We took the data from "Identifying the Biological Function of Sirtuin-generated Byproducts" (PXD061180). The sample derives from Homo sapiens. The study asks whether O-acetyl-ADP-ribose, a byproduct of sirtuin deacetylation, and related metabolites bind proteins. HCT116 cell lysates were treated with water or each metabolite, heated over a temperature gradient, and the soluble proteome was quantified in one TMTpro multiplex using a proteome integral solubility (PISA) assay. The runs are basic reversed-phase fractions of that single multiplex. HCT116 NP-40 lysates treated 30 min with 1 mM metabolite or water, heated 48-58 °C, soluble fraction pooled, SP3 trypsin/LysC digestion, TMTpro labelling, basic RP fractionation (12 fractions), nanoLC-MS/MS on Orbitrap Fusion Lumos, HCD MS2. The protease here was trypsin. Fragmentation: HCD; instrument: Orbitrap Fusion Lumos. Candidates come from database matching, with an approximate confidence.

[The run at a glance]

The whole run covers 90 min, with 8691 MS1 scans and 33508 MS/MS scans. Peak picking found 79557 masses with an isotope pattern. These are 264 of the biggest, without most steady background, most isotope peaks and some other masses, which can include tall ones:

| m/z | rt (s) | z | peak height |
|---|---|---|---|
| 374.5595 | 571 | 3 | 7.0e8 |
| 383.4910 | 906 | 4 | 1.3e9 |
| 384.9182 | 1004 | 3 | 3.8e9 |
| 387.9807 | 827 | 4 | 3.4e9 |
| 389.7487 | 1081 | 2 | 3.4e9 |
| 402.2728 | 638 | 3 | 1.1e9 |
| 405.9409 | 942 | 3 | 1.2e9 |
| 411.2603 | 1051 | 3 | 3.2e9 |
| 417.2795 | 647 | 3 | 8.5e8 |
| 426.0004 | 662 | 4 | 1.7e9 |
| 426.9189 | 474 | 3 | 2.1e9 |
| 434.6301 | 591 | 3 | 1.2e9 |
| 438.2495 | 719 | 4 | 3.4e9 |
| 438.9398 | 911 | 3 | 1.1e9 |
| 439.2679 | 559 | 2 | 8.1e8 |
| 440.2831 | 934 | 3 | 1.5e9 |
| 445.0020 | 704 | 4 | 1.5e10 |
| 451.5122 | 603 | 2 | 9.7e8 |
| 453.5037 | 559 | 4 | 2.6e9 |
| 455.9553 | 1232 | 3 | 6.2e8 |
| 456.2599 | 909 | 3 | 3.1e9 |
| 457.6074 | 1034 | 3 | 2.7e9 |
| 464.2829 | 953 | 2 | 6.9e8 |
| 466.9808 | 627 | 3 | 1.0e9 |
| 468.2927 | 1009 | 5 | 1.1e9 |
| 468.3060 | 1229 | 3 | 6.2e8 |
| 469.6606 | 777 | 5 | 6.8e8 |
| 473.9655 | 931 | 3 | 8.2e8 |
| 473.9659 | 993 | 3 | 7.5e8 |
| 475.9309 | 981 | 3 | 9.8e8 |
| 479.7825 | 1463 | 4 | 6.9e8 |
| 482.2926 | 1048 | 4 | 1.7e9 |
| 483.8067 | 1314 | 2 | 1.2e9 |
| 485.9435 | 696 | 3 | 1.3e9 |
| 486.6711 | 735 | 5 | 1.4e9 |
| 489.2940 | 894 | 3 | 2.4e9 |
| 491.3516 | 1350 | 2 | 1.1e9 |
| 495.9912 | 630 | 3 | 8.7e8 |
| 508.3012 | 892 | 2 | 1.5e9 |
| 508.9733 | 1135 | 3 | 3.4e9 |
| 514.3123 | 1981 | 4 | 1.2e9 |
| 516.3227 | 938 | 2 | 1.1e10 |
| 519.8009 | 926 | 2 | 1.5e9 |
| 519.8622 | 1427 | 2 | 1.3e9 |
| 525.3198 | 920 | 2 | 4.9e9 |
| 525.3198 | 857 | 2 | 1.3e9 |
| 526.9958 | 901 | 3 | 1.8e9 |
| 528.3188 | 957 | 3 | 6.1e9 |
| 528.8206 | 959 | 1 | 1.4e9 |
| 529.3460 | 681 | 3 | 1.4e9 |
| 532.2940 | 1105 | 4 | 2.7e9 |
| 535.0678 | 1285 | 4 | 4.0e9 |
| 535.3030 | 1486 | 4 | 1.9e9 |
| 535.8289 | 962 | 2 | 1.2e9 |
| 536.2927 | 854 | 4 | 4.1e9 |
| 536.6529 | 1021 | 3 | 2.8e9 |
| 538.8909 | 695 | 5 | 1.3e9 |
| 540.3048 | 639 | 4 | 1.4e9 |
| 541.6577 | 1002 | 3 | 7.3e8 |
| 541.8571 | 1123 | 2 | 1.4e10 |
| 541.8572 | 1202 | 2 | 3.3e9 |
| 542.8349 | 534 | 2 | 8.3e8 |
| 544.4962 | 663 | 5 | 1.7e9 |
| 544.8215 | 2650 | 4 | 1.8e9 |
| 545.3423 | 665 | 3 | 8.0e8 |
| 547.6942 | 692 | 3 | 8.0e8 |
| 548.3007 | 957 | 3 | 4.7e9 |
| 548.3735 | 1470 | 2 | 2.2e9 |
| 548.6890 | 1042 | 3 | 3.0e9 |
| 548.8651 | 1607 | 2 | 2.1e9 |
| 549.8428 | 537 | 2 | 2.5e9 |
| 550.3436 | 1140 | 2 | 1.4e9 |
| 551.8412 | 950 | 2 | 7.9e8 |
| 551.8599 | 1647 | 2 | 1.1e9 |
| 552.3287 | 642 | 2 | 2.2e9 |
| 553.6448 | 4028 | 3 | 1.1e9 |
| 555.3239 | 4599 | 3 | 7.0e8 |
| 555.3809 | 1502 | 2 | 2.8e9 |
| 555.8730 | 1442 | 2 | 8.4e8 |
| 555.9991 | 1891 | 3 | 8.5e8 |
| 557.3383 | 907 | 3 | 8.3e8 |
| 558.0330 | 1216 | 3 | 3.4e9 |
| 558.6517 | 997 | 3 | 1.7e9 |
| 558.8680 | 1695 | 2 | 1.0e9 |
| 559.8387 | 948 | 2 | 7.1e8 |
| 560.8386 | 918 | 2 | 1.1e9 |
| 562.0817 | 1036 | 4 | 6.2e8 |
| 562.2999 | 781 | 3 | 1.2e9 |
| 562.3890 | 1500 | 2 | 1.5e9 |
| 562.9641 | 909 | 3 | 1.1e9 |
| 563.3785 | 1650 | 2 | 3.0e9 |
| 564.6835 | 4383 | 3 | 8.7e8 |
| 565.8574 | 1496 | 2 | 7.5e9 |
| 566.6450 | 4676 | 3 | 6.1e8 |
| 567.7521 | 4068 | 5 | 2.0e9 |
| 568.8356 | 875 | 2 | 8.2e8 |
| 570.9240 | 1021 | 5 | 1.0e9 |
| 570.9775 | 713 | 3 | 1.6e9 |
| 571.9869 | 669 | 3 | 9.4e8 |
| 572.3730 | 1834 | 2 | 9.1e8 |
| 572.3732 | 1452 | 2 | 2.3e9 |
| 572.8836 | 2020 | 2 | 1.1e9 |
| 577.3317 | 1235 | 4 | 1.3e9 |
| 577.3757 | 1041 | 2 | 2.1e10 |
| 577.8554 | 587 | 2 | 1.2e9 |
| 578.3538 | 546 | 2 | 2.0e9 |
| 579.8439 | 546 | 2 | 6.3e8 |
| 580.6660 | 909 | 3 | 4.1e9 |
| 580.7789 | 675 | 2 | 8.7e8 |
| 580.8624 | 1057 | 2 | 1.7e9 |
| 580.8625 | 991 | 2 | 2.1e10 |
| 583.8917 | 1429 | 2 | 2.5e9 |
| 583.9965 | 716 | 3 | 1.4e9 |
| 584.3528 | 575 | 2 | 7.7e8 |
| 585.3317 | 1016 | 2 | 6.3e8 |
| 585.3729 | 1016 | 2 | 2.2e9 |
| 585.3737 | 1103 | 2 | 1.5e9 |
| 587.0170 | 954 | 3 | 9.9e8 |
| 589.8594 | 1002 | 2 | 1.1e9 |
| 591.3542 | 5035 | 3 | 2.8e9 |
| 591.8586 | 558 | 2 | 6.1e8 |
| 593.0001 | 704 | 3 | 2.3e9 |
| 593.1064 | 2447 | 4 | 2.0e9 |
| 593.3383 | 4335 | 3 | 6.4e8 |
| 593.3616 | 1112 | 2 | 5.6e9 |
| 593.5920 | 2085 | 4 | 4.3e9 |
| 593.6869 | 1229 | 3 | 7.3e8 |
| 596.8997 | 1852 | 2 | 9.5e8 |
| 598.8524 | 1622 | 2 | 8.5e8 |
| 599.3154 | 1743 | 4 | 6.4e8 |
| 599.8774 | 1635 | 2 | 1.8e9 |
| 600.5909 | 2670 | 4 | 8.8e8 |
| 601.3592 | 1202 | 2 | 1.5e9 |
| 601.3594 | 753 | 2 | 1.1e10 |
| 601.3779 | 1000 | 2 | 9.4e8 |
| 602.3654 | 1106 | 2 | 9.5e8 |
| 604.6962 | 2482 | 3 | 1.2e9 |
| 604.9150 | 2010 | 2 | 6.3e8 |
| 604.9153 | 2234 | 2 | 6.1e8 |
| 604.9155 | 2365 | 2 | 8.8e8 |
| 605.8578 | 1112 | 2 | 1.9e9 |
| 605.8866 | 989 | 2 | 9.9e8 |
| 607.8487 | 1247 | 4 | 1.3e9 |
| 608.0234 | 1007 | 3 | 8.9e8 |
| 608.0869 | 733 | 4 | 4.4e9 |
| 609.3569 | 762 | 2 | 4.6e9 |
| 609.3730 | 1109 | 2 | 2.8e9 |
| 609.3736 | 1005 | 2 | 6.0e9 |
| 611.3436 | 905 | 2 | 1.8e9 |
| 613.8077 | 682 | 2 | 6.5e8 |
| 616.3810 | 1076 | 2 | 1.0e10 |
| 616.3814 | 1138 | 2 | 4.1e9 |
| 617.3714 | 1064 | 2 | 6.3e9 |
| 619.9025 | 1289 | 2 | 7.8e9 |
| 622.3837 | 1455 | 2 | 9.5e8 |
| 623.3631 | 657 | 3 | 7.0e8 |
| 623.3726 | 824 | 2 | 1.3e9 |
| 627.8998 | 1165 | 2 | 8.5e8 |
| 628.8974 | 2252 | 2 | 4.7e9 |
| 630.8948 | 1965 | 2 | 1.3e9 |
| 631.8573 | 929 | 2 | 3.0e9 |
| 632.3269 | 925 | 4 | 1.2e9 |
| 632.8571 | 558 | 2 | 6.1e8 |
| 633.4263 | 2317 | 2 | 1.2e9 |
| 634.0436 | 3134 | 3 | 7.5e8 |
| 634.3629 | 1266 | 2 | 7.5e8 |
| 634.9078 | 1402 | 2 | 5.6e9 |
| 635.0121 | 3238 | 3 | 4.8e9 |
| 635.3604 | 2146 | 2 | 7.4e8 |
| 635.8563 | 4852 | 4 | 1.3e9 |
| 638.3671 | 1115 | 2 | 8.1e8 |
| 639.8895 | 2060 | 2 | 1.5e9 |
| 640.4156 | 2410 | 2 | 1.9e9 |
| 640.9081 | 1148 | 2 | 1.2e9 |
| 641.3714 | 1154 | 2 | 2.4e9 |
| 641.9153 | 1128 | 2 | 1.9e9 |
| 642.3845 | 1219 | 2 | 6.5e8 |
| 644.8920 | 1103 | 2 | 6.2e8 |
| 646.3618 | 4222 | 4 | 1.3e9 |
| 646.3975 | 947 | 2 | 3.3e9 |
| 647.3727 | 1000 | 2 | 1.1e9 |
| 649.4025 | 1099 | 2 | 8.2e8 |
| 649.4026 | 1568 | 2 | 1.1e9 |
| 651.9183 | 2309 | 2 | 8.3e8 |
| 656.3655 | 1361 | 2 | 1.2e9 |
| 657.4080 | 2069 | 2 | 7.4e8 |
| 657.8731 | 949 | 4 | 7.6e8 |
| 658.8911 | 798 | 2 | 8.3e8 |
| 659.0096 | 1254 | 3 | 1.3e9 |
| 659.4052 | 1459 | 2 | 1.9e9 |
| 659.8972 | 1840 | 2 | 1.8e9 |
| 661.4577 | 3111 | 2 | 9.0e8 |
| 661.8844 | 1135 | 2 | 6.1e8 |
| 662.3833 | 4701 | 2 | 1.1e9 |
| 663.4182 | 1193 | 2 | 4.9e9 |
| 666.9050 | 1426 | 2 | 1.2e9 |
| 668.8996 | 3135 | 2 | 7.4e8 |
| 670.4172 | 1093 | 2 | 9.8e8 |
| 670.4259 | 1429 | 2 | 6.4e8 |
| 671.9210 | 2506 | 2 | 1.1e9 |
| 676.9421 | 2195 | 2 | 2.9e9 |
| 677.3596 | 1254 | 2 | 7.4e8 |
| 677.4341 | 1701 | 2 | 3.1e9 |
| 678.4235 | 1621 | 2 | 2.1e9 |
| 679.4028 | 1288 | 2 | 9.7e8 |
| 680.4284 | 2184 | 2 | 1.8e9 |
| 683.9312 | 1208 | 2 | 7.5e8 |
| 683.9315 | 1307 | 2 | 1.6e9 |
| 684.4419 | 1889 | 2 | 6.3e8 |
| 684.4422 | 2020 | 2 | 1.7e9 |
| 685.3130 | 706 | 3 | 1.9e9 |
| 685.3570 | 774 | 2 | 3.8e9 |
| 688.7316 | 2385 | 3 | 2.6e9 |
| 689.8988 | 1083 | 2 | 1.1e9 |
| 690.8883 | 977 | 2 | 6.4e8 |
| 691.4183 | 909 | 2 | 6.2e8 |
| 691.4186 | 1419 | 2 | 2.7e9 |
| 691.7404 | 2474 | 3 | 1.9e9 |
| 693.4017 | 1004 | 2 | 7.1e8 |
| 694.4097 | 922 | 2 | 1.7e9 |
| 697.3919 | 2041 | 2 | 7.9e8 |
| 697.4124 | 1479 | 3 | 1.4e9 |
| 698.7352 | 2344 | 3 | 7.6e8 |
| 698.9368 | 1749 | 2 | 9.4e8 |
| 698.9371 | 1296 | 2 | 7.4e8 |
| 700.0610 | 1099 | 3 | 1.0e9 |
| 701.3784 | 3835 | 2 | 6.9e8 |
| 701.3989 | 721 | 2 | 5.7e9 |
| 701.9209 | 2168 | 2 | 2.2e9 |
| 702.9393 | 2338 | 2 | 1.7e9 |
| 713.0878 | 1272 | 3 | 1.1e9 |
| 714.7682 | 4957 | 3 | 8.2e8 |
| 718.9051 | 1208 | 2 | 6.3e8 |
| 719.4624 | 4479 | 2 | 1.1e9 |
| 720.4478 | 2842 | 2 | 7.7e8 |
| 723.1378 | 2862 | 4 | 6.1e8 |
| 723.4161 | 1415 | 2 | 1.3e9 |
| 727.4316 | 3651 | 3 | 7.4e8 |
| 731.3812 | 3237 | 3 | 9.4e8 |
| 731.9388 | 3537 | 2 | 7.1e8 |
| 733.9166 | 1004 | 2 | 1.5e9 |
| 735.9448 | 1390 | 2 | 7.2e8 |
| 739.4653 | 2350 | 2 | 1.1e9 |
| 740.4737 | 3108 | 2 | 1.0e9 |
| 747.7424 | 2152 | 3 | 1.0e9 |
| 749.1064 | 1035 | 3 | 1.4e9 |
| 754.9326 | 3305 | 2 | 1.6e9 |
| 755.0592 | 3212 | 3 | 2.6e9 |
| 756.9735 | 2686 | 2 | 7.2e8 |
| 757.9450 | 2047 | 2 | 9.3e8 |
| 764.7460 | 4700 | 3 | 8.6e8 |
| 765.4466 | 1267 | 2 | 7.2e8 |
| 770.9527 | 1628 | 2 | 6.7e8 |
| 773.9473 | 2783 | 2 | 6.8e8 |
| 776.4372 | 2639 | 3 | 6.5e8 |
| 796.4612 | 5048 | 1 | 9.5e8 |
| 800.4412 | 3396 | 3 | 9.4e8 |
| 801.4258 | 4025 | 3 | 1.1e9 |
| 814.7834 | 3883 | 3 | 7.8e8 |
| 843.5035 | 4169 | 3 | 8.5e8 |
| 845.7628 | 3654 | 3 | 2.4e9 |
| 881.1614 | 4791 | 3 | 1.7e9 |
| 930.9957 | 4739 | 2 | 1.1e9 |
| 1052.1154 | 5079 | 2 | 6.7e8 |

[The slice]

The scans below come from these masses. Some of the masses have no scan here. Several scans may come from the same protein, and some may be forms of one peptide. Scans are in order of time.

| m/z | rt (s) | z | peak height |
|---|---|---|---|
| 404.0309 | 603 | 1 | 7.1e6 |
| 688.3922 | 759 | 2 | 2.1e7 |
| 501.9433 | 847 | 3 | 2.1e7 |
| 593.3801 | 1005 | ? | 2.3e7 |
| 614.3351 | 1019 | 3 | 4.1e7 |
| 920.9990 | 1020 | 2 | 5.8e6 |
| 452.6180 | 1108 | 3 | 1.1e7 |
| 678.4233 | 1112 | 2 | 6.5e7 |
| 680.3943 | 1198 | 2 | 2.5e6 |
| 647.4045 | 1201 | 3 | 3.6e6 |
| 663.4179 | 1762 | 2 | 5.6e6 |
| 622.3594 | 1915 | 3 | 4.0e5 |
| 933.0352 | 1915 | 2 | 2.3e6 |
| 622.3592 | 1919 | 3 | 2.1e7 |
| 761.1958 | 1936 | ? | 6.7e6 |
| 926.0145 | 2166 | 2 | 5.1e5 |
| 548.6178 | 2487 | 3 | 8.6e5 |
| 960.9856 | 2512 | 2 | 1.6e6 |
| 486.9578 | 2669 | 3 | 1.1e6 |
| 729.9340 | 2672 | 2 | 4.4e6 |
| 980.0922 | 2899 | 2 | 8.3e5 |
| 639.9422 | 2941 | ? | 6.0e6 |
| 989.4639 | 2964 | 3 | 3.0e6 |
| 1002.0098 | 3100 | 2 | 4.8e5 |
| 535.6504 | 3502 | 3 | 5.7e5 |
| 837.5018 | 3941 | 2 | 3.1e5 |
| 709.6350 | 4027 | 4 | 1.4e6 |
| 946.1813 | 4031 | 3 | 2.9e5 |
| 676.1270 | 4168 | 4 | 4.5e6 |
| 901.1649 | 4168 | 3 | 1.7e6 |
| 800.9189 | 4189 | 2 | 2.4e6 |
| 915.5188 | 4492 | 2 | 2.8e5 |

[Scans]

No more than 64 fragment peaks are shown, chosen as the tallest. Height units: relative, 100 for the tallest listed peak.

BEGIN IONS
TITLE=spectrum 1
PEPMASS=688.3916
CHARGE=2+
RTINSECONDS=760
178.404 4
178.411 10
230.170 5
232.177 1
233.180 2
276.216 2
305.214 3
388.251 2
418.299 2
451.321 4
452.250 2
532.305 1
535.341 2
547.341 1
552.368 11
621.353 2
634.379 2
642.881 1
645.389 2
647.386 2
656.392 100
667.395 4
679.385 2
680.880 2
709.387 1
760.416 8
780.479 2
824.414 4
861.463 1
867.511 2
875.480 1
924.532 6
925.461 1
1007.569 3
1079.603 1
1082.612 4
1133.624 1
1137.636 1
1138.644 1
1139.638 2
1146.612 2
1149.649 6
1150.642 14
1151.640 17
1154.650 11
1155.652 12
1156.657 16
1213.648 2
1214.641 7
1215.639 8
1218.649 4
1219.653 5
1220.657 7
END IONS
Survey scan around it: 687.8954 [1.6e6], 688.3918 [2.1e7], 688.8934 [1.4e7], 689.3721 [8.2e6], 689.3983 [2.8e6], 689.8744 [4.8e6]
Sequence: (+304.21)-M(+15.99)GSLDTK(+304.21) (confidence 0.90)
Protein: BRISC and BRCA1-A complex member 1 (BABAM1, Q9NWV8)
Labelled peaks:
- 451.321: y1
- 552.368: y2
- 667.395: y3
- 780.479: y4
- 867.511: y5
- 924.532: y6
- 452.250: b1
- 709.387: b4
- 824.414: b5
- 925.461: b6
- 535.341: y2-NH3
- 532.305: b3-CH4SO
- 645.389: b4-CH4SO
- 760.416: b5-CH4SO
- 861.463: b6-CH4SO
- 656.392: parent-CH4SO++
- 679.385: parent-H2O++
- 305.214: cleaved tag

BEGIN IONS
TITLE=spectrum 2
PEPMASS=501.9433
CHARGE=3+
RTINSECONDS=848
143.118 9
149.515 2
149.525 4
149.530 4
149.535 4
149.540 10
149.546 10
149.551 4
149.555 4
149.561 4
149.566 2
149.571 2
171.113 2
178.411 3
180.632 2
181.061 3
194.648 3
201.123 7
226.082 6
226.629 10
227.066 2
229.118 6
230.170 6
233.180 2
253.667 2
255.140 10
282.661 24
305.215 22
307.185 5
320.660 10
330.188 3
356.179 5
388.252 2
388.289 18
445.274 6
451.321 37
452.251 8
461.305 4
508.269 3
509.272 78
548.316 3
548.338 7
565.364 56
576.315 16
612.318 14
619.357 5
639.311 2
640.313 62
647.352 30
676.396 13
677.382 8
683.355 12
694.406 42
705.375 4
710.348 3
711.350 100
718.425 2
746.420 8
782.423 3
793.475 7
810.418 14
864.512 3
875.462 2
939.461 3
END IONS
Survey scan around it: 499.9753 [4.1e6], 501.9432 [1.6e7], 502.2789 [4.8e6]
Sequence: (+304.21)-M(+15.99)GMAVENK(+304.21) (confidence 0.99)
Protein: Eukaryotic translation initiation factor 3 subunit M (EIF3M, Q7L2H7)
Labelled peaks:
- 451.321: y1
- 565.364: y2
- 694.406: y3
- 793.475: y4
- 864.512: y5
- 452.251: b1
- 509.272: b2
- 640.313: b3
- 711.350: b4
- 810.418: b5
- 939.461: b6
- 548.338: y2-NH3
- 676.396: y3-H2O
- 677.382: y3-NH3
- 445.274: b2-CH4SO
- 576.315: b3-CH4SO
- 647.352: b4-CH4SO
- 746.420: b5-CH4SO
- 875.462: b6-CH4SO
- 612.318: a3
- 683.355: a4
- 782.423: a5
- 143.118: int AV-CO
- 171.113: int AV
- 201.123: int VE-CO
- 229.118: int VE
- 305.215: cleaved tag

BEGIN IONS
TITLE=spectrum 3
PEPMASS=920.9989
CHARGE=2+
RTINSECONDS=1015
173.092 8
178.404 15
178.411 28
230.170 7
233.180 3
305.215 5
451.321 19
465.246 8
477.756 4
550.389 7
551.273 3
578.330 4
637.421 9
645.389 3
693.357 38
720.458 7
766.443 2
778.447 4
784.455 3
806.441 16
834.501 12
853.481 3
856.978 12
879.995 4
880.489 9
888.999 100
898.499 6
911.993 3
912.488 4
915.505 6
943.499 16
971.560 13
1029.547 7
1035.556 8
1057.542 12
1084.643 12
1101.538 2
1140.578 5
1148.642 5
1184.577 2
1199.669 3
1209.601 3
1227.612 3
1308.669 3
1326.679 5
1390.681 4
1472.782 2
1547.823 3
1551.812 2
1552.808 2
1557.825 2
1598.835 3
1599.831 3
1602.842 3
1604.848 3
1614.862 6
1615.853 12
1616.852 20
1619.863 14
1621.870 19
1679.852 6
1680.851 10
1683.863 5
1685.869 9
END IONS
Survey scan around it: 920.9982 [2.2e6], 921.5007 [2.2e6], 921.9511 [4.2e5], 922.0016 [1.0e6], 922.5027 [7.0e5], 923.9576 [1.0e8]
Sequence: (+304.21)-C(+57.02)LDIHNM(+15.99)SVK(+304.21) (confidence 0.99)
Protein: 26S proteasome non-ATPase regulatory subunit 3 (PSMD3, O43242)
Labelled peaks:
- 451.321: y1
- 550.389: y2
- 637.421: y3
- 784.455: y4
- 898.499: y5
- 1035.556: y6
- 1148.642: y7
- 465.246: b1
- 578.330: b2
- 693.357: b3
- 806.441: b4
- 943.499: b5
- 1057.542: b6
- 1390.681: b9
- 720.458: y4-CH4SO
- 766.443: y4-H2O
- 834.501: y5-CH4SO
- 880.489: y5-H2O
- 971.560: y6-CH4SO
- 1084.643: y7-CH4SO
- 1199.669: y8-CH4SO
- 1140.578: b7-CH4SO
- 1227.612: b8-CH4SO
- 1326.679: b9-CH4SO
- 778.447: a4
- 915.505: a5
- 1029.547: a6
- 888.999: parent-CH4SO++
- 911.993: parent-H2O++
- 912.488: parent-NH3++
- 305.215: cleaved tag

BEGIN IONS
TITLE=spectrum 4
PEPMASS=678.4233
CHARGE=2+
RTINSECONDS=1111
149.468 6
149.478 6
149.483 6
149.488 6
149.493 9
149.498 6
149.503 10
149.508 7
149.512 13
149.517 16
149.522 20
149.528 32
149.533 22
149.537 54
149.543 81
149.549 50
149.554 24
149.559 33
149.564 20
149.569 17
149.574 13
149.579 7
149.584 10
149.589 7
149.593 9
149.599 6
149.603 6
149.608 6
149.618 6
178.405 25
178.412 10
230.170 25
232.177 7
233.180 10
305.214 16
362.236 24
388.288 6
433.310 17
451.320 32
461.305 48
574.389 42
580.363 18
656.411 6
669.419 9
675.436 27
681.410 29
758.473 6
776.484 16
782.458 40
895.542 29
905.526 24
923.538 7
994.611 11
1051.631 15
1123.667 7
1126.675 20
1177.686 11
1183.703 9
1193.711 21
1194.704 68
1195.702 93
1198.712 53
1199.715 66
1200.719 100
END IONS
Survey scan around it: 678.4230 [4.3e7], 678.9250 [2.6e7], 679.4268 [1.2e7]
Sequence: (+304.21)-GVLTTEK(+304.21) (confidence 0.99)
Protein: Golgi phosphoprotein 3 (GOLPH3, Q9H4A6)
Labelled peaks:
- 451.320: y1
- 580.363: y2
- 681.410: y3
- 782.458: y4
- 895.542: y5
- 994.611: y6
- 362.236: b1
- 461.305: b2
- 574.389: b3
- 675.436: b4
- 776.484: b5
- 905.526: b6
- 758.473: b5-H2O
- 433.310: a2
- 669.419: parent-H2O++
- 305.214: cleaved tag

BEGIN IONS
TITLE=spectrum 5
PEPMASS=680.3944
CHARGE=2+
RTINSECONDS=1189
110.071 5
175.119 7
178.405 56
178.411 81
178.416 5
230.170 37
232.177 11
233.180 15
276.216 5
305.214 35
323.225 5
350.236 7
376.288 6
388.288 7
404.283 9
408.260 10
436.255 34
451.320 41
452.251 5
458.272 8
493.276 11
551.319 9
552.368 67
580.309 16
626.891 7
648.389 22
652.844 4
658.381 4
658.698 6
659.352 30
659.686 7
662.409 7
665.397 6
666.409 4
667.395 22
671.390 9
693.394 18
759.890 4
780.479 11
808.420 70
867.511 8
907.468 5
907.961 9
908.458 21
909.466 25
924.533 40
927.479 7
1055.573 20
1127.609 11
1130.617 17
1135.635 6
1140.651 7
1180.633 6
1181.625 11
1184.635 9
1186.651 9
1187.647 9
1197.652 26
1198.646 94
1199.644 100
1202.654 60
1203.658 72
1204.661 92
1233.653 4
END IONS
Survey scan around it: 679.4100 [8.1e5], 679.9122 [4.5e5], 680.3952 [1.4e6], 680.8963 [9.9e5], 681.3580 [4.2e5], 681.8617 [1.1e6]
Compared with scan 1, this peptide measures about 15.99 Da lighter. Recurring here: that scan's y1, y2, y3, y4, y5 and y6. Moved by the same mass: scan 1's b1 to 436.255, b4 to 693.394, b5 to 808.420, b6 to 909.466.
Sequence: (+304.21)-MGSLDTK(+304.21) (confidence 0.99)
Protein: BRISC and BRCA1-A complex member 1 (BABAM1, Q9NWV8)
Labelled peaks:
- 451.320: y1
- 552.368: y2
- 667.395: y3
- 780.479: y4
- 867.511: y5
- 924.533: y6
- 436.255: b1
- 493.276: b2
- 580.309: b3
- 693.394: b4
- 808.420: b5
- 909.466: b6
- 408.260: a1
- 665.397: a4
- 671.390: parent-H2O++
- 305.214: cleaved tag

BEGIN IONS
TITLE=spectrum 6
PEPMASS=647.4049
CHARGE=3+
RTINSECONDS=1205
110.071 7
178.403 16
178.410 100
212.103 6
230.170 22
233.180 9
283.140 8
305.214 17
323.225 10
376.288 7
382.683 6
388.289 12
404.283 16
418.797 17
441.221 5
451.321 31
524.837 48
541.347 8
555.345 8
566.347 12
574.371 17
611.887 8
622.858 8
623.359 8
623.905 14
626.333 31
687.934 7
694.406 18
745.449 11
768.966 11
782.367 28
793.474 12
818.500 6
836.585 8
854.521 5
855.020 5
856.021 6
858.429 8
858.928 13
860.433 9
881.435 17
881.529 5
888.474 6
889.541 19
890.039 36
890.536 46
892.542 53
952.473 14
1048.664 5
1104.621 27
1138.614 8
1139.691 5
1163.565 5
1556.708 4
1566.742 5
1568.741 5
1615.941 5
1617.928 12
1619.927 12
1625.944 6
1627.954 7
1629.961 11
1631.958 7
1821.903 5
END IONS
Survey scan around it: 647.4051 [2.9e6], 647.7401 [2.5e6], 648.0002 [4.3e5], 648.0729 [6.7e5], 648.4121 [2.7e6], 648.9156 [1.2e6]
Sequence: (+304.21)-VK(+304.21)PDVVQDK(+304.21) (confidence 0.99)
Protein: RRP15-like protein (RRP15, Q9Y3B9)
Labelled peaks:
- 451.321: y1
- 566.347: y2
- 694.406: y3
- 793.474: y4
- 892.542: y5
- 1104.621: y7
- 768.966: y8++
- 404.283: b1
- 836.585: b2
- 418.797: b2++
- 1048.664: b4
- 524.837: b4++
- 574.371: b5++
- 623.905: b6++
- 687.934: b7++
- 745.449: b8++
- 376.288: a1
- 305.214: cleaved tag

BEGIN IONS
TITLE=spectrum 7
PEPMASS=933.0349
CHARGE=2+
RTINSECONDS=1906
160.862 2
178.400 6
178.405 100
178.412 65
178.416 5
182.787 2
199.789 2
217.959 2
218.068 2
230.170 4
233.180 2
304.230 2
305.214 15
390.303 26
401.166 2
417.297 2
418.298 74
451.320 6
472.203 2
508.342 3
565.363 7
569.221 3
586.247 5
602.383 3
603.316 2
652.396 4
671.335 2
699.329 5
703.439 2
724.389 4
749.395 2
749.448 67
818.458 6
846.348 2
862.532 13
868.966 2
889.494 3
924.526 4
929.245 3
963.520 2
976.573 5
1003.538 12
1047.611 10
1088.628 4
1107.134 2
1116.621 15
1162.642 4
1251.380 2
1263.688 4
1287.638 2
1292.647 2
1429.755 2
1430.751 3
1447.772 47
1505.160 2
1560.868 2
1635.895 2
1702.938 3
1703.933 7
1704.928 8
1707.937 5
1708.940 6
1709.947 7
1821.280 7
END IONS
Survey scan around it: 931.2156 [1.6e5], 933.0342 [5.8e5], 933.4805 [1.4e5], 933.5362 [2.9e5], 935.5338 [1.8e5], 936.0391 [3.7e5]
Sequence: (+304.21)-IPSTDANLPSGGK(+304.21) (confidence 0.99)
Protein: Ras-related protein Rab-22A (RAB22A, Q9UL26)
Labelled peaks:
- 451.320: y1
- 508.342: y2
- 565.363: y3
- 652.396: y4
- 749.448: y5
- 862.532: y6
- 976.573: y7
- 1047.611: y8
- 1162.642: y9
- 1263.688: y10
- 1447.772: y12
- 724.389: y12++
- 418.298: b1
- 602.383: b3
- 818.458: b5
- 889.494: b6
- 1003.538: b7
- 1116.621: b8
- 1429.755: y12-H2O
- 1430.751: y12-NH3
- 390.303: a1
- 1088.628: a8
- 924.526: parent-NH3++
- 401.166: int PSTD
- 472.203: int PSTDA
- 586.247: int PSTDAN
- 305.214: cleaved tag

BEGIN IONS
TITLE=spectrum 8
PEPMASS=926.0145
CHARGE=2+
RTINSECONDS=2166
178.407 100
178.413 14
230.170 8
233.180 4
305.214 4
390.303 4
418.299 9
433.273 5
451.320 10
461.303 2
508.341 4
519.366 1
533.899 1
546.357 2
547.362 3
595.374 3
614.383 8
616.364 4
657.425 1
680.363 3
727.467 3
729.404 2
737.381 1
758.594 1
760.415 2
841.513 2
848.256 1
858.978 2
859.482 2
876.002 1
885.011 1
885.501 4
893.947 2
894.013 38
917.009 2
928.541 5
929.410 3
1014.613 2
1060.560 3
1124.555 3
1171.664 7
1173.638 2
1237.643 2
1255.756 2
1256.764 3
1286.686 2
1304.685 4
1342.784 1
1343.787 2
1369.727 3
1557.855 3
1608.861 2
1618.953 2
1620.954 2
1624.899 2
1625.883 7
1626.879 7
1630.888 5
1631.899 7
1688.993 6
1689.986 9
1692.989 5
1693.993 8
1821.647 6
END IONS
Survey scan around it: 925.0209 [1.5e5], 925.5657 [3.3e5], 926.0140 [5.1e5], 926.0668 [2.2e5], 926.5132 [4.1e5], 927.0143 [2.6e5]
Sequence: (+304.21)-LM(+15.99)DGSVSNIYK(+304.21) (confidence 0.99)
Protein: Cytoplasmic FMR1-interacting protein 1 (CYFIP1, Q7L576)
Labelled peaks:
- 451.320: y1
- 614.383: y2
- 727.467: y3
- 841.513: y4
- 928.541: y5
- 1171.664: y8
- 1286.686: y9
- 418.299: b1
- 680.363: b3
- 737.381: b4
- 1124.555: b8
- 1237.643: b9
- 1369.727: y10-CH4SO
- 616.364: b3-CH4SO
- 760.415: b5-CH4SO
- 859.482: b6-CH4SO
- 1060.560: b8-CH4SO
- 1173.638: b9-CH4SO
- 390.303: a1
- 894.013: parent-CH4SO++
- 917.009: parent-H2O++
- 305.214: cleaved tag

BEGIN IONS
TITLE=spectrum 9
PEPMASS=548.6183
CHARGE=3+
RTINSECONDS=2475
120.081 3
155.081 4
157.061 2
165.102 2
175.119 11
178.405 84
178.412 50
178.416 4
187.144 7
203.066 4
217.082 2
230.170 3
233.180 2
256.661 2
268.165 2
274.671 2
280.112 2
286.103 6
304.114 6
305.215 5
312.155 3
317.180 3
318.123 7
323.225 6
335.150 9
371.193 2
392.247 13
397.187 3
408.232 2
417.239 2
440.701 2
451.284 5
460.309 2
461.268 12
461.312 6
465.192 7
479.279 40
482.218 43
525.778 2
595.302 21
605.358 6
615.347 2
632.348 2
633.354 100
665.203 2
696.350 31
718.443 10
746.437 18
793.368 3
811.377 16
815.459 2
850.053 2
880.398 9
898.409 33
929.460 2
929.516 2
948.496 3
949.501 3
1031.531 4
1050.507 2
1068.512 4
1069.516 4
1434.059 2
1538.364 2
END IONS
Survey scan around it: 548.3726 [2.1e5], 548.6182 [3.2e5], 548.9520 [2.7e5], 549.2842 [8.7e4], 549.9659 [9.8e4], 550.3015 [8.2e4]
Sequence: (+304.21)-SSPGLSDTIFC(+57.02)R (confidence 0.99)
Protein: Ubiquitin carboxyl-terminal hydrolase MINDY-3 (MINDY3, Q9H8M7)
Labelled peaks:
- 175.119: y1
- 335.150: y2
- 482.218: y3
- 595.302: y4
- 696.350: y5
- 811.377: y6
- 898.409: y7
- 1068.512: y9
- 392.247: b1
- 479.279: b2
- 633.354: b4
- 746.437: b5
- 948.496: b7
- 318.123: y2-NH3
- 465.192: y3-NH3
- 793.368: y6-H2O
- 397.187: y6-H2O++
- 880.398: y7-H2O
- 440.701: y7-H2O++
- 1050.507: y9-H2O
- 461.268: b2-H2O
- 615.347: b4-H2O
- 815.459: b6-H2O
- 1031.531: b8-H2O
- 451.284: a2
- 605.358: a4
- 718.443: a5
- 155.081: int PG
- 203.066: int SD
- 217.082: int DT
- 268.165: int PGL
- 286.103: int SDT-H2O
- 304.114: int SDT
- 120.081: F immonium
- 305.215: cleaved tag
- 949.501: b7 isotope
- 1069.516: y9 isotope

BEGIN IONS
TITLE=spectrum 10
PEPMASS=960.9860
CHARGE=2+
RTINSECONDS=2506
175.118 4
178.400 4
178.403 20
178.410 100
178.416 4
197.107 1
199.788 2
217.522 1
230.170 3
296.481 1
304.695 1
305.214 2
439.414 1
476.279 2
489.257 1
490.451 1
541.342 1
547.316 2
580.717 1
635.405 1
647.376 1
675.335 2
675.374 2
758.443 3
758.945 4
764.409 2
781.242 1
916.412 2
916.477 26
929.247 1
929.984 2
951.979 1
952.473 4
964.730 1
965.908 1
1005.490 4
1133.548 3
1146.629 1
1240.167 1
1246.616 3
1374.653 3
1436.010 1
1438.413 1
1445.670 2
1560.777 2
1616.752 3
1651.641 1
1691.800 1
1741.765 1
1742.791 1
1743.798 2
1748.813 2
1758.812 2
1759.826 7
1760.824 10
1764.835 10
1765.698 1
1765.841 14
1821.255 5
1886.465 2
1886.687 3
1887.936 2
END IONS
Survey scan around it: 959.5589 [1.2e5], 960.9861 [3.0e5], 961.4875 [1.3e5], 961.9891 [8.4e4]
Sequence: (+304.21)-GNAQNTDGAIWQWR (confidence 0.99)
Protein: E3 ubiquitin-protein ligase TRIP12 (TRIP12, Q14669)
Labelled peaks:
- 175.118: y1
- 489.257: y3
- 675.335: y4
- 916.477: y7
- 1374.653: y11
- 476.279: b2
- 547.316: b3
- 675.374: b4
- 1005.490: b7
- 1133.548: b9
- 1560.777: b12
- 647.376: a4
- 951.979: parent-H2O++
- 952.473: parent-NH3++
- 305.214: cleaved tag

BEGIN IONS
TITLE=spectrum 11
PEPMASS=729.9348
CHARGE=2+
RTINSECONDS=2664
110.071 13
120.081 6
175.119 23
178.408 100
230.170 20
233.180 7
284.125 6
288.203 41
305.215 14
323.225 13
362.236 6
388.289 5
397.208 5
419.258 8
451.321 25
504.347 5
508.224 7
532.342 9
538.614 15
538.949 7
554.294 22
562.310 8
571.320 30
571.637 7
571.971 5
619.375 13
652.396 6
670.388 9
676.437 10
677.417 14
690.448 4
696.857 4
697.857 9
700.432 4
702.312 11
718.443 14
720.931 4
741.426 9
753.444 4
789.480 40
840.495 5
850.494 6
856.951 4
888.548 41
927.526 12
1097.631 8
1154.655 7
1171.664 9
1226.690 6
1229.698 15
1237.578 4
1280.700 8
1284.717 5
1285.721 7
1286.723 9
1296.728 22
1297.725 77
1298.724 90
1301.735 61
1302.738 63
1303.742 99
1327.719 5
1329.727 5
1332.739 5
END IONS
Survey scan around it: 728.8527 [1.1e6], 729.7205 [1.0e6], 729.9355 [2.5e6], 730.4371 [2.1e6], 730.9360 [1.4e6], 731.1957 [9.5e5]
Sequence: (+304.21)-GGLSVAVPGEIR (confidence 0.99)
Protein: Glutathione hydrolase 1 proenzyme (GGT1, P19440) (or a close relative)
Labelled peaks:
- 175.119: y1
- 288.203: y2
- 571.320: y5
- 670.388: y6
- 741.426: y7
- 840.495: y8
- 927.526: y9
- 1097.631: y11
- 362.236: b1
- 419.258: b2
- 532.342: b3
- 619.375: b4
- 718.443: b5
- 789.480: b6
- 888.548: b7
- 1171.664: b10
- 554.294: y5-NH3
- 700.432: b5-H2O
- 504.347: a3
- 690.448: a5
- 720.931: parent-H2O++
- 284.125: int PGE
- 397.208: int PGEI
- 305.215: cleaved tag

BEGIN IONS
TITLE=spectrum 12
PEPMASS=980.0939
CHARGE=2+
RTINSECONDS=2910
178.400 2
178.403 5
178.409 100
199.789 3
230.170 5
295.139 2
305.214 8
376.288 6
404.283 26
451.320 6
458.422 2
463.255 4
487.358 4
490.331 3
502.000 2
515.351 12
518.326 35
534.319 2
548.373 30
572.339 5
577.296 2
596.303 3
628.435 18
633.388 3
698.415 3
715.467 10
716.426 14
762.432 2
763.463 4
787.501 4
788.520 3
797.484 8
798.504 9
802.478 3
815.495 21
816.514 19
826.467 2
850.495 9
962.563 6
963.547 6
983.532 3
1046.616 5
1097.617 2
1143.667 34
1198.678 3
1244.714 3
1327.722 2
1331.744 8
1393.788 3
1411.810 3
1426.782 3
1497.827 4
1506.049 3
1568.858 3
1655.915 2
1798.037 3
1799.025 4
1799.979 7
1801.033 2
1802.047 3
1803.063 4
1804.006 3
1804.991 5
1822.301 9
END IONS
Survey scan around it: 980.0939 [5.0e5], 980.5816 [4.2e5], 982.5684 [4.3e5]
Sequence: (+304.21)-PLISTPPVSSQPK(+304.21) (confidence 0.99)
Protein: Isoform 4 of WW domain-containing adapter protein with coiled-coil (WAC, Q9BTA9-5) (or a close relative)
Labelled peaks:
- 451.320: y1
- 548.373: y2
- 763.463: y4
- 850.495: y5
- 1046.616: y7
- 1143.667: y8
- 572.339: y8++
- 1244.714: y9
- 1331.744: y10
- 515.351: b2
- 628.435: b3
- 715.467: b4
- 816.514: b5
- 1411.810: b11
- 798.504: b5-H2O
- 1393.788: b11-H2O
- 487.358: a2
- 788.520: a5
- 596.303: int PPVSSQ
- 305.214: cleaved tag

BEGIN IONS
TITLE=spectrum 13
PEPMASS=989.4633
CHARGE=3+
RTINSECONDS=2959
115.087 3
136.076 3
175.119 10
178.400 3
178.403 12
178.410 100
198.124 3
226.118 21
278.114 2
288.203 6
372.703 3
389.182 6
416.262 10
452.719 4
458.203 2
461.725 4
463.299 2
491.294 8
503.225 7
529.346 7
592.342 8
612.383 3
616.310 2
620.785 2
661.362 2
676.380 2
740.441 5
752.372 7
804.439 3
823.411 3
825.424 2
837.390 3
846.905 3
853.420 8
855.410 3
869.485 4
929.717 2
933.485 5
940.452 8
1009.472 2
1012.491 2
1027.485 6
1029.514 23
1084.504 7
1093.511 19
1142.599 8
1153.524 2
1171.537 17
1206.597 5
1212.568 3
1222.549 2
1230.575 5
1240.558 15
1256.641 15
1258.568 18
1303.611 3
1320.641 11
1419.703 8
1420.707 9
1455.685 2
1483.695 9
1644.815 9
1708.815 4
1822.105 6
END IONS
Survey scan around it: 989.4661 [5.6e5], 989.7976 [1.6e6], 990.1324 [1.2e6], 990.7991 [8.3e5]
Sequence: (+304.21)-WTC(+57.02)TSSGSSPQYNIC(+57.02)EQM(+15.99)IQIR (confidence 0.99)
Protein: Cytoplasmic FMR1-interacting protein 1 (CYFIP1, Q7L576)
Labelled peaks:
- 175.119: y1
- 288.203: y2
- 416.262: y3
- 529.346: y4
- 676.380: y5
- 804.439: y6
- 933.485: y7
- 1093.511: y8
- 1206.597: y9
- 1320.641: y10
- 1708.815: y13
- 491.294: b1
- 592.342: b2
- 752.372: b3
- 853.420: b4
- 940.452: b5
- 1027.485: b6
- 1084.504: b7
- 1171.537: b8
- 1258.568: b9
- 612.383: y5-CH4SO
- 740.441: y6-CH4SO
- 869.485: y7-CH4SO
- 1029.514: y8-CH4SO
- 1142.599: y9-CH4SO
- 1256.641: y10-CH4SO
- 1303.611: y10-NH3
- 1419.703: y11-CH4SO
- 1644.815: y13-CH4SO
- 1009.472: b6-H2O
- 1153.524: b8-H2O
- 1240.558: b9-H2O
- 463.299: a1
- 825.424: a4
- 1230.575: a9
- 1483.695: parent++
- 198.124: int PQ-CO
- 226.118: int PQ
- 278.114: int YN
- 389.182: int PQY
- 503.225: int PQYN
- 616.310: int PQYNI
- 136.076: Y immonium
- 1420.707: y11-CH4SO isotope

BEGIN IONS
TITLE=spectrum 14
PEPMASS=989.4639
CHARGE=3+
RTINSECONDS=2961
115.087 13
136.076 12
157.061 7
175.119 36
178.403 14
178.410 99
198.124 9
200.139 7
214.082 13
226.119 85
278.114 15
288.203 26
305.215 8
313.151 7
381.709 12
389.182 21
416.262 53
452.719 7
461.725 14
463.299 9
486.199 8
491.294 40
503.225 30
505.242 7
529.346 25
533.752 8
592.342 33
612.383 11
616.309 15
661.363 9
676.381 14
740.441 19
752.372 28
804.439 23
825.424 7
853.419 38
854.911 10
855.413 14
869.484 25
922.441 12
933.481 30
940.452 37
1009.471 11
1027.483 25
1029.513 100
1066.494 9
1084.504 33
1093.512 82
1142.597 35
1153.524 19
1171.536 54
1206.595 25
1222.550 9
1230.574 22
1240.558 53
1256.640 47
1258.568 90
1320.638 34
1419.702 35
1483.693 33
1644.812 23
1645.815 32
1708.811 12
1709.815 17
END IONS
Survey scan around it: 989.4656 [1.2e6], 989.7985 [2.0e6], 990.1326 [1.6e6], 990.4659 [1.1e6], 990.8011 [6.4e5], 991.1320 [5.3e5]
The same precursor as scan 13 and at about the same time. Shared peaks include that scan's y4, y5, y6, y7, y8, y9, y10 and y13.
Sequence: (+304.21)-WTC(+57.02)TSSGSSPQYNIC(+57.02)EQM(+15.99)IQIR (confidence 0.99)
Protein: Cytoplasmic FMR1-interacting protein 1 (CYFIP1, Q7L576)
Labelled peaks:
- 175.119: y1
- 288.203: y2
- 416.262: y3
- 529.346: y4
- 676.381: y5
- 804.439: y6
- 933.481: y7
- 1093.512: y8
- 1206.595: y9
- 1320.638: y10
- 1708.811: y13
- 854.911: y13++
- 491.294: b1
- 592.342: b2
- 752.372: b3
- 853.419: b4
- 940.452: b5
- 1027.483: b6
- 1084.504: b7
- 1171.536: b8
- 1258.568: b9
- 1483.693: b11
- 612.383: y5-CH4SO
- 740.441: y6-CH4SO
- 869.484: y7-CH4SO
- 1029.513: y8-CH4SO
- 1142.597: y9-CH4SO
- 1256.640: y10-CH4SO
- 1419.702: y11-CH4SO
- 1644.812: y13-CH4SO
- 922.441: b5-H2O
- 1009.471: b6-H2O
- 1066.494: b7-H2O
- 1153.524: b8-H2O
- 1240.558: b9-H2O
- 463.299: a1
- 825.424: a4
- 1230.574: a9
- 198.124: int PQ-CO
- 226.119: int PQ
- 278.114: int YN
- 313.151: int SPQ
- 389.182: int PQY
- 503.225: int PQYN
- 616.309: int PQYNI
- 136.076: Y immonium
- 305.215: cleaved tag
- 855.413: y13++ isotope
- 1645.815: y13-CH4SO isotope
- 1709.815: y13 isotope

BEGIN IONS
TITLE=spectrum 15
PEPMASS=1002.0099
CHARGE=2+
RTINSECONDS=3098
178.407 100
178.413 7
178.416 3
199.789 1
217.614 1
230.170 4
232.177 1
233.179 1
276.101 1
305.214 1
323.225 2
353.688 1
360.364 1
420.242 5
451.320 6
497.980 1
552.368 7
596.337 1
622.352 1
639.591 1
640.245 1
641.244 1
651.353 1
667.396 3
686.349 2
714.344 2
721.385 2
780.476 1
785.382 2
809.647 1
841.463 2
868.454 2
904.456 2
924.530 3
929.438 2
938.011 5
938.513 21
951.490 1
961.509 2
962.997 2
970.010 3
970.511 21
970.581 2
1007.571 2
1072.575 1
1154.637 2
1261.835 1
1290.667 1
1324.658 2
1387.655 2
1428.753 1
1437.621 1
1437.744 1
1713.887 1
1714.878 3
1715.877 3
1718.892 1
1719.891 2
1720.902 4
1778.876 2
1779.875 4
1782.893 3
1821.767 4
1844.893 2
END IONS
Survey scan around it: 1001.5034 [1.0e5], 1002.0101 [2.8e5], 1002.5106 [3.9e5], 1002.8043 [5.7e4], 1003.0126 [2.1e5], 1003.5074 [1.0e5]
Against scan 1, this peptide measures about 627.24 Da heavier. Shared peaks include that scan's y1, y2, y3, y4 and y6.
Sequence: (+304.21)-DM(+15.99)FAFM(+15.99)GSLDTK(+304.21) (confidence 0.90)
Protein: BRISC and BRCA1-A complex member 1 (BABAM1, Q9NWV8)
Labelled peaks:
- 451.320: y1
- 552.368: y2
- 667.396: y3
- 780.476: y4
- 924.530: y6
- 420.242: b1
- 714.344: b3
- 785.382: b4
- 1007.571: y7-CH4SO
- 1154.637: y8-CH4SO
- 721.385: b4-CH4SO
- 868.454: b5-CH4SO
- 1387.655: b10-CH4SO
- 686.349: a3
- 970.010: parent-CH4SO++
- 305.214: cleaved tag

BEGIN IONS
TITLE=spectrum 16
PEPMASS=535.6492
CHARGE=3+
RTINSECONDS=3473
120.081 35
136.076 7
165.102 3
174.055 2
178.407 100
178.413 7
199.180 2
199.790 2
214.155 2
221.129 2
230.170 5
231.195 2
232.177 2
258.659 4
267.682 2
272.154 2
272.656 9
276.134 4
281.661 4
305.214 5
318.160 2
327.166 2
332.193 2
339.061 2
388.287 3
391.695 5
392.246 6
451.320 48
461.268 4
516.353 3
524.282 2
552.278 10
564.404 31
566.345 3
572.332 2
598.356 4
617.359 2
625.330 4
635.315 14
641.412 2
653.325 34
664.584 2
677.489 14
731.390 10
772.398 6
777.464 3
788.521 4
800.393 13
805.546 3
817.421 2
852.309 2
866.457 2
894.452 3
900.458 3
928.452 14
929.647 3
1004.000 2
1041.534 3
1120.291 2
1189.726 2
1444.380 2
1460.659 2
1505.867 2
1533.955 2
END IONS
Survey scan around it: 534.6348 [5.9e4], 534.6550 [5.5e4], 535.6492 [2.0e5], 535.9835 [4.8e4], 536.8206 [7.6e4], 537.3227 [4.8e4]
Sequence: (+304.21)-SC(+57.02)TFQLLK(+304.21) (confidence 0.99)
Protein: Myotubularin-related protein 5 (SBF1, O95248)
Labelled peaks:
- 451.320: y1
- 564.404: y2
- 677.489: y3
- 805.546: y4
- 392.246: b1
- 552.278: b2
- 653.325: b3
- 800.393: b4
- 928.452: b5
- 1041.534: b6
- 788.521: y4-NH3
- 635.315: b3-H2O
- 524.282: a2
- 625.330: a3
- 772.398: a4
- 900.458: a5
- 276.134: int FQ
- 120.081: F immonium
- 305.214: cleaved tag

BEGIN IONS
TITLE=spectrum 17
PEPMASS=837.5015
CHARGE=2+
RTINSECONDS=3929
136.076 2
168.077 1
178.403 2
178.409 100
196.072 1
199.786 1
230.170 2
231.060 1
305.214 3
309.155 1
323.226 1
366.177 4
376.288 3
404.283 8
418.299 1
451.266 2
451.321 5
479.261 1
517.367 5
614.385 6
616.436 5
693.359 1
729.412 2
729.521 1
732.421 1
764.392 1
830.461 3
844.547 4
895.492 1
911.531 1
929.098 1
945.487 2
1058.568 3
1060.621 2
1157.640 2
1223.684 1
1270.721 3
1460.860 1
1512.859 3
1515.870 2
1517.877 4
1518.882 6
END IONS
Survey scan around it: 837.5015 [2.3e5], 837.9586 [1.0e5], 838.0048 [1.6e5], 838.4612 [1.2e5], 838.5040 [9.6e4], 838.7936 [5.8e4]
Sequence: (+304.21)-VLVLDTDYK(+304.21) (confidence 0.99)
Protein: Beta-lactoglobulin (LGB, P02754, Bos taurus), a common contaminant
Labelled peaks:
- 451.321: y1
- 614.385: y2
- 729.412: y3
- 830.461: y4
- 945.487: y5
- 1058.568: y6
- 1157.640: y7
- 1270.721: y8
- 404.283: b1
- 517.367: b2
- 616.436: b3
- 729.521: b4
- 844.547: b5
- 1060.621: b7
- 1223.684: b8
- 376.288: a1
- 136.076: Y immonium
- 305.214: cleaved tag

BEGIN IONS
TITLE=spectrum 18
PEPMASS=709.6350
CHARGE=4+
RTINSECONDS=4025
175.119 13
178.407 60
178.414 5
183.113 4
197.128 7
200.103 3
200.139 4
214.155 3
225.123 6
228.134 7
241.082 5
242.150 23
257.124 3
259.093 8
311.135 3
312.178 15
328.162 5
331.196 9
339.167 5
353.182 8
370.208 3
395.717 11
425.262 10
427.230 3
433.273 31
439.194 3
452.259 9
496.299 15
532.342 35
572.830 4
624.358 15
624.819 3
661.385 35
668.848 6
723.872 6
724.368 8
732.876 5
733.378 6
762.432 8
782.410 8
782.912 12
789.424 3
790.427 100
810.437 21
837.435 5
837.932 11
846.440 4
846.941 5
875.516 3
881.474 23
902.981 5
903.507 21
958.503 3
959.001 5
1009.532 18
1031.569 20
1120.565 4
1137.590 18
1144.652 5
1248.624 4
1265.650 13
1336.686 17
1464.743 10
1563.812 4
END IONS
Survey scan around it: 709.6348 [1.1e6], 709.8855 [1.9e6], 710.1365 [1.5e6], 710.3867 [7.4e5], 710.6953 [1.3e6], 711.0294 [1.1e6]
Sequence: (+304.21)-QVEELQLQVQAQQQAWQALHR (confidence 0.99)
Protein: Polyamine-modulated factor 1 (PMF1, Q6P1K2)
Labelled peaks:
- 175.119: y1
- 312.178: y2
- 425.262: y3
- 496.299: y4
- 624.358: y5
- 810.437: y6
- 881.474: y7
- 1009.532: y8
- 1137.590: y9
- 1265.650: y10
- 1336.686: y11
- 668.848: y11++
- 1464.743: y12
- 732.876: y12++
- 1563.812: y13
- 782.410: y13++
- 846.440: y14++
- 902.981: y15++
- 433.273: b1
- 532.342: b2
- 661.385: b3
- 790.427: b4
- 903.507: b5
- 1031.569: b6
- 1144.652: b7
- 1120.565: y9-NH3
- 1248.624: y10-NH3
- 624.819: y10-NH3++
- 724.368: y12-NH3++
- 837.932: y14-NH3++
- 958.503: y16-NH3++
- 762.432: a4
- 875.516: a5
- 200.103: int QA
- 200.139: int QV-CO
- 214.155: int LQ-CO
- 228.134: int QV
- 241.082: int EE-H2O
- 242.150: int LQ
- 257.124: int QQ
- 259.093: int EE
- 328.162: int QAQ
- 370.208: int QLQ
- 427.230: int QVQA
- 733.378: y12++ isotope
- 782.912: y13++ isotope
- 846.941: y14++ isotope
- 959.001: y16-NH3++ isotope

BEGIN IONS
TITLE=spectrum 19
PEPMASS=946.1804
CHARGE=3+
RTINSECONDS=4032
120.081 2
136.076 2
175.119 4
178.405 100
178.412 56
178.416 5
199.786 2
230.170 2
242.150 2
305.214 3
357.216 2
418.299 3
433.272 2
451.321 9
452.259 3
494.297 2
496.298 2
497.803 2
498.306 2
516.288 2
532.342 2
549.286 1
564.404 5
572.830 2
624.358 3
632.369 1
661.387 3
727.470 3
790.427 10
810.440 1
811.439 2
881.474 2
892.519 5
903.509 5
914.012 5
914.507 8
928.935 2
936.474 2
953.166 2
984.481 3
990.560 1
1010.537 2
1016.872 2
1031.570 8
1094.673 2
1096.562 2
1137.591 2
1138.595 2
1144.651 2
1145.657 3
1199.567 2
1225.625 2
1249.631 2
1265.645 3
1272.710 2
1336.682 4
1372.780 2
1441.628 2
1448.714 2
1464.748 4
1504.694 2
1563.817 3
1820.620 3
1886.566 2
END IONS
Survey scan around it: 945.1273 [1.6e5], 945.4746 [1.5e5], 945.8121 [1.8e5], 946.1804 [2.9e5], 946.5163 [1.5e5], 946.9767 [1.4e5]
Sequence: (+304.21)-QVEELQLQVQAQQQAWQALHR isolated at M+1 (confidence 0.99)
Protein: Polyamine-modulated factor 1 (PMF1, Q6P1K2)
Labelled peaks:
- 175.119: y1
- 496.298: y4
- 624.358: y5
- 810.440: y6
- 881.474: y7
- 1137.591: y9
- 1265.645: y10
- 1336.682: y11
- 1464.748: y12
- 1563.817: y13
- 433.272: b1
- 532.342: b2
- 661.387: b3
- 790.427: b4
- 903.509: b5
- 1031.570: b6
- 1144.651: b7
- 1272.710: b8
- 305.214: cleaved tag
- 811.439: y6 isotope
- 1138.595: y9 isotope
- 1145.657: b7 isotope

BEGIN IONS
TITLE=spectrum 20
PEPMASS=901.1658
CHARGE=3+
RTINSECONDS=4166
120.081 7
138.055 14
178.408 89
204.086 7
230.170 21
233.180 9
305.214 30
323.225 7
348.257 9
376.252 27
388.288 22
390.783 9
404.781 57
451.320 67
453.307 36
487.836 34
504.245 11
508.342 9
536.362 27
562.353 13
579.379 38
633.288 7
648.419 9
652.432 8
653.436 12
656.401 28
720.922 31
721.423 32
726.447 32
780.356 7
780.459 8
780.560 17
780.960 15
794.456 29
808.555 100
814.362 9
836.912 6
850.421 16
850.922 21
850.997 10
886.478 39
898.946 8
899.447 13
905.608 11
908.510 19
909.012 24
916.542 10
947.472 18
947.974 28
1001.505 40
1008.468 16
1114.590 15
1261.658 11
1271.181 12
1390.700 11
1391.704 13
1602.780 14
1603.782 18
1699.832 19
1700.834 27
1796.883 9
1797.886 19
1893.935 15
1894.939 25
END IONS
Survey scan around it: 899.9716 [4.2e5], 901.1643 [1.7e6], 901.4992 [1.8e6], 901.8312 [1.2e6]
Sequence: (+304.21)-AK(+304.21)PPPPDEFLDC(+57.02)FQK(+304.21) (confidence 0.99)
Protein: Epidermal growth factor receptor kinase substrate 8 (EPS8, Q12929)
Labelled peaks:
- 451.320: y1
- 579.379: y2
- 726.447: y3
- 886.478: y4
- 1001.505: y5
- 1114.590: y6
- 1261.658: y7
- 1390.700: y8
- 1602.780: y10
- 1699.832: y11
- 850.421: y11++
- 1796.883: y12
- 898.946: y12++
- 1893.935: y13
- 947.472: y13++
- 376.252: b1
- 808.555: b2
- 404.781: b2++
- 905.608: b3
- 453.307: b3++
- 656.401: b7++
- 720.922: b8++
- 794.456: b9++
- 850.997: b10++
- 908.510: b11++
- 562.353: y2-NH3
- 348.257: a1
- 780.560: a2
- 504.245: int PPPPD
- 633.288: int PPPPDE
- 120.081: F immonium
- 305.214: cleaved tag
- 721.423: b8++ isotope
- 850.922: y11++ isotope
- 899.447: y12++ isotope
- 909.012: b11++ isotope
- 947.974: y13++ isotope
- 1391.704: y8 isotope
- 1603.782: y10 isotope
- 1700.834: y11 isotope
- 1797.886: y12 isotope
- 1894.939: y13 isotope

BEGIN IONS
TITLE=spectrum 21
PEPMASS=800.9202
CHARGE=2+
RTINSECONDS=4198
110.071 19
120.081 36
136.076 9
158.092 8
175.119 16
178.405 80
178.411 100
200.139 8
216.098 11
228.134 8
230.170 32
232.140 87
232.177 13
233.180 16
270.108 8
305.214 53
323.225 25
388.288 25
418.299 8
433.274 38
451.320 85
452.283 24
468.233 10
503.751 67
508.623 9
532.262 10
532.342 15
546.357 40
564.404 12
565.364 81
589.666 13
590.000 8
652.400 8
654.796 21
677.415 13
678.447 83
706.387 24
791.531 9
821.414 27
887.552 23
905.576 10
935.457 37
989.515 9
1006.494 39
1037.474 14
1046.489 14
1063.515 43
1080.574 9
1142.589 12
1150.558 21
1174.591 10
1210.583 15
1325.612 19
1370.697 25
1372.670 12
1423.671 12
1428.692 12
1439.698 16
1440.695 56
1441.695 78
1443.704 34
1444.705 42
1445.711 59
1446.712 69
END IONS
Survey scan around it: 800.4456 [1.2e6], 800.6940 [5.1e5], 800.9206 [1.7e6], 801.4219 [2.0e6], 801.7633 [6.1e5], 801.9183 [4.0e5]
Sequence: (+304.21)-FLSLC(+57.02)SELDGR (confidence 0.90)
Protein: Speckle targeted PIP5K1A-regulated poly(A) polymerase (TUT1, Q9H6E5)
Labelled peaks:
- 175.119: y1
- 232.140: y2
- 452.283: b1
- 565.364: b2
- 652.400: b3
- 158.092: y1-NH3
- 120.081: F immonium
- 305.214: cleaved tag
Another precursor seems to contribute: (+304.21)-QLC(+57.02)DNAGFDATNILNK(+304.21) (3+), giving y1 451.320, b2 546.357, y3 678.447, b3 706.387, y4 791.531, b4 821.414, y5 905.576, b5 935.457, b6 1006.494, b7 1063.515, b8 1210.583, b9 1325.612

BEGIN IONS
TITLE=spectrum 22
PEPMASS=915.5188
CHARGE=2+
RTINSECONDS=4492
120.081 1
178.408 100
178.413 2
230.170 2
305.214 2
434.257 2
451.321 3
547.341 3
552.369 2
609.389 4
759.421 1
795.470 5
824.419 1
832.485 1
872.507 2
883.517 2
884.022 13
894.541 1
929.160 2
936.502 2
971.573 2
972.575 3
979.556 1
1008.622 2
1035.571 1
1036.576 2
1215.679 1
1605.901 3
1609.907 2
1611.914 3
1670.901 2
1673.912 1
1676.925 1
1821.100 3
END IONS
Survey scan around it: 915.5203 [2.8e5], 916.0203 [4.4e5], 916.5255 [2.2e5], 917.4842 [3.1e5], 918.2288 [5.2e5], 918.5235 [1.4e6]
Sequence: (+304.21)-ELM(+15.99)ELVWGTK(+304.21) (confidence 0.90)
Protein: Ubiquitin carboxyl-terminal hydrolase MINDY-3 (MINDY3, Q9H8M7)
Labelled peaks:
- 451.321: y1
- 552.369: y2
- 609.389: y3
- 795.470: y4
- 894.541: y5
- 434.257: b1
- 547.341: b2
- 936.502: b5
- 1035.571: b6
- 759.421: b4-CH4SO
- 872.507: b5-CH4SO
- 971.573: b6-CH4SO
- 883.517: parent-CH4SO++
- 305.214: cleaved tag
- 972.575: b6-CH4SO isotope

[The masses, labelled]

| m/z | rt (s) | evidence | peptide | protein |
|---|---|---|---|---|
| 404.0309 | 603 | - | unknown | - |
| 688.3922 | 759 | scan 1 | (+304.21)-M(+15.99)GSLDTK(+304.21) | BABAM1 |
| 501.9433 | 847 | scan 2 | (+304.21)-M(+15.99)GMAVENK(+304.21) | EIF3M |
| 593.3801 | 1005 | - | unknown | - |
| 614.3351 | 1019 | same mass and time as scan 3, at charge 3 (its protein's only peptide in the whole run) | (+304.21)-C(+57.02)LDIHNM(+15.99)SVK(+304.21) | PSMD3 (rests on one peptide) |
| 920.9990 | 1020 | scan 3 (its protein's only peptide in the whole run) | (+304.21)-C(+57.02)LDIHNM(+15.99)SVK(+304.21) | PSMD3 (rests on one peptide) |
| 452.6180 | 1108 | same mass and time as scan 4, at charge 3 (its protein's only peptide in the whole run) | (+304.21)-GVLTTEK(+304.21) | GOLPH3 (rests on one peptide) |
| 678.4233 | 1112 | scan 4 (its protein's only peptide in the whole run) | (+304.21)-GVLTTEK(+304.21) | GOLPH3 (rests on one peptide) |
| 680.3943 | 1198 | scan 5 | (+304.21)-MGSLDTK(+304.21) | BABAM1 |
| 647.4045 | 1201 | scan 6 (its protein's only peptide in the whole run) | (+304.21)-VK(+304.21)PDVVQDK(+304.21) | RRP15 (rests on one peptide) |
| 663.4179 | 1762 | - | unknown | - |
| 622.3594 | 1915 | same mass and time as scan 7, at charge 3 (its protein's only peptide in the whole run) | (+304.21)-IPSTDANLPSGGK(+304.21) | RAB22A (rests on one peptide) |
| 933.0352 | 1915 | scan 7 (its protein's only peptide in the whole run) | (+304.21)-IPSTDANLPSGGK(+304.21) | RAB22A (rests on one peptide) |
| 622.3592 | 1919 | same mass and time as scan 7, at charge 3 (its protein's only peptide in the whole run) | (+304.21)-IPSTDANLPSGGK(+304.21) | RAB22A (rests on one peptide) |
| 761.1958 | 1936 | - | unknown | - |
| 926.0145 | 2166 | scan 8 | (+304.21)-LM(+15.99)DGSVSNIYK(+304.21) | CYFIP1 |
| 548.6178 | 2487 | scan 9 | (+304.21)-SSPGLSDTIFC(+57.02)R | MINDY3 |
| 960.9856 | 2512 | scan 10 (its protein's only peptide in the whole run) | (+304.21)-GNAQNTDGAIWQWR | TRIP12 (rests on one peptide) |
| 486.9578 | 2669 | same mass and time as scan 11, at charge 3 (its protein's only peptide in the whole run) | (+304.21)-GGLSVAVPGEIR | GGT1 (or a close relative) (rests on one peptide) |
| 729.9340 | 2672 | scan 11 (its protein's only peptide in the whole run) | (+304.21)-GGLSVAVPGEIR | GGT1 (or a close relative) (rests on one peptide) |
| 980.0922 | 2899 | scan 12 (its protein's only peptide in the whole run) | (+304.21)-PLISTPPVSSQPK(+304.21) | WAC (or a close relative) (rests on one peptide) |
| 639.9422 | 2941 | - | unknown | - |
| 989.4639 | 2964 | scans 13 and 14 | (+304.21)-WTC(+57.02)TSSGSSPQYNIC(+57.02)EQM(+15.99)IQIR | CYFIP1 |
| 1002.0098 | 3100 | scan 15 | (+304.21)-DM(+15.99)FAFM(+15.99)GSLDTK(+304.21) | BABAM1 |
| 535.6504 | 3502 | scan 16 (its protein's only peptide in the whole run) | (+304.21)-SC(+57.02)TFQLLK(+304.21) | SBF1 (rests on one peptide) |
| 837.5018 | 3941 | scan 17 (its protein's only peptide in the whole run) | (+304.21)-VLVLDTDYK(+304.21) | LGB of Bos taurus, a contaminant (rests on one peptide) |
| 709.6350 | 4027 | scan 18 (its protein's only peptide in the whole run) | (+304.21)-QVEELQLQVQAQQQAWQALHR | PMF1 (rests on one peptide) |
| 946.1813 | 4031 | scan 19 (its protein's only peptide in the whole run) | (+304.21)-QVEELQLQVQAQQQAWQALHR isolated at M+1 | PMF1 (rests on one peptide) |
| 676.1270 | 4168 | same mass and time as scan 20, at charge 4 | (+304.21)-AK(+304.21)PPPPDEFLDC(+57.02)FQK(+304.21) | EPS8 |
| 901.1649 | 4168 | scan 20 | (+304.21)-AK(+304.21)PPPPDEFLDC(+57.02)FQK(+304.21) | EPS8 |
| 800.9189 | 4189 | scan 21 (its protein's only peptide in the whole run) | (+304.21)-FLSLC(+57.02)SELDGR | TUT1 (rests on one peptide) |
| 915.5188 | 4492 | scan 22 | (+304.21)-ELM(+15.99)ELVWGTK(+304.21) | MINDY3 |

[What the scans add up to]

- Scans 1, 5 and 15: 2 peptides of BRISC and BRCA1-A complex member 1 (BABAM1, Q9NWV8). These scans cover residues 263-274 of its 329 residues.
- Scans 8, 13 and 14: 2 peptides of Cytoplasmic FMR1-interacting protein 1 (CYFIP1, Q7L576). These scans cover residues 273-283 and 332-353 of its 1253 residues.
- Scans 9 and 22: 2 peptides of Ubiquitin carboxyl-terminal hydrolase MINDY-3 (MINDY3, Q9H8M7). These scans cover residues 7-28 of its 445 residues.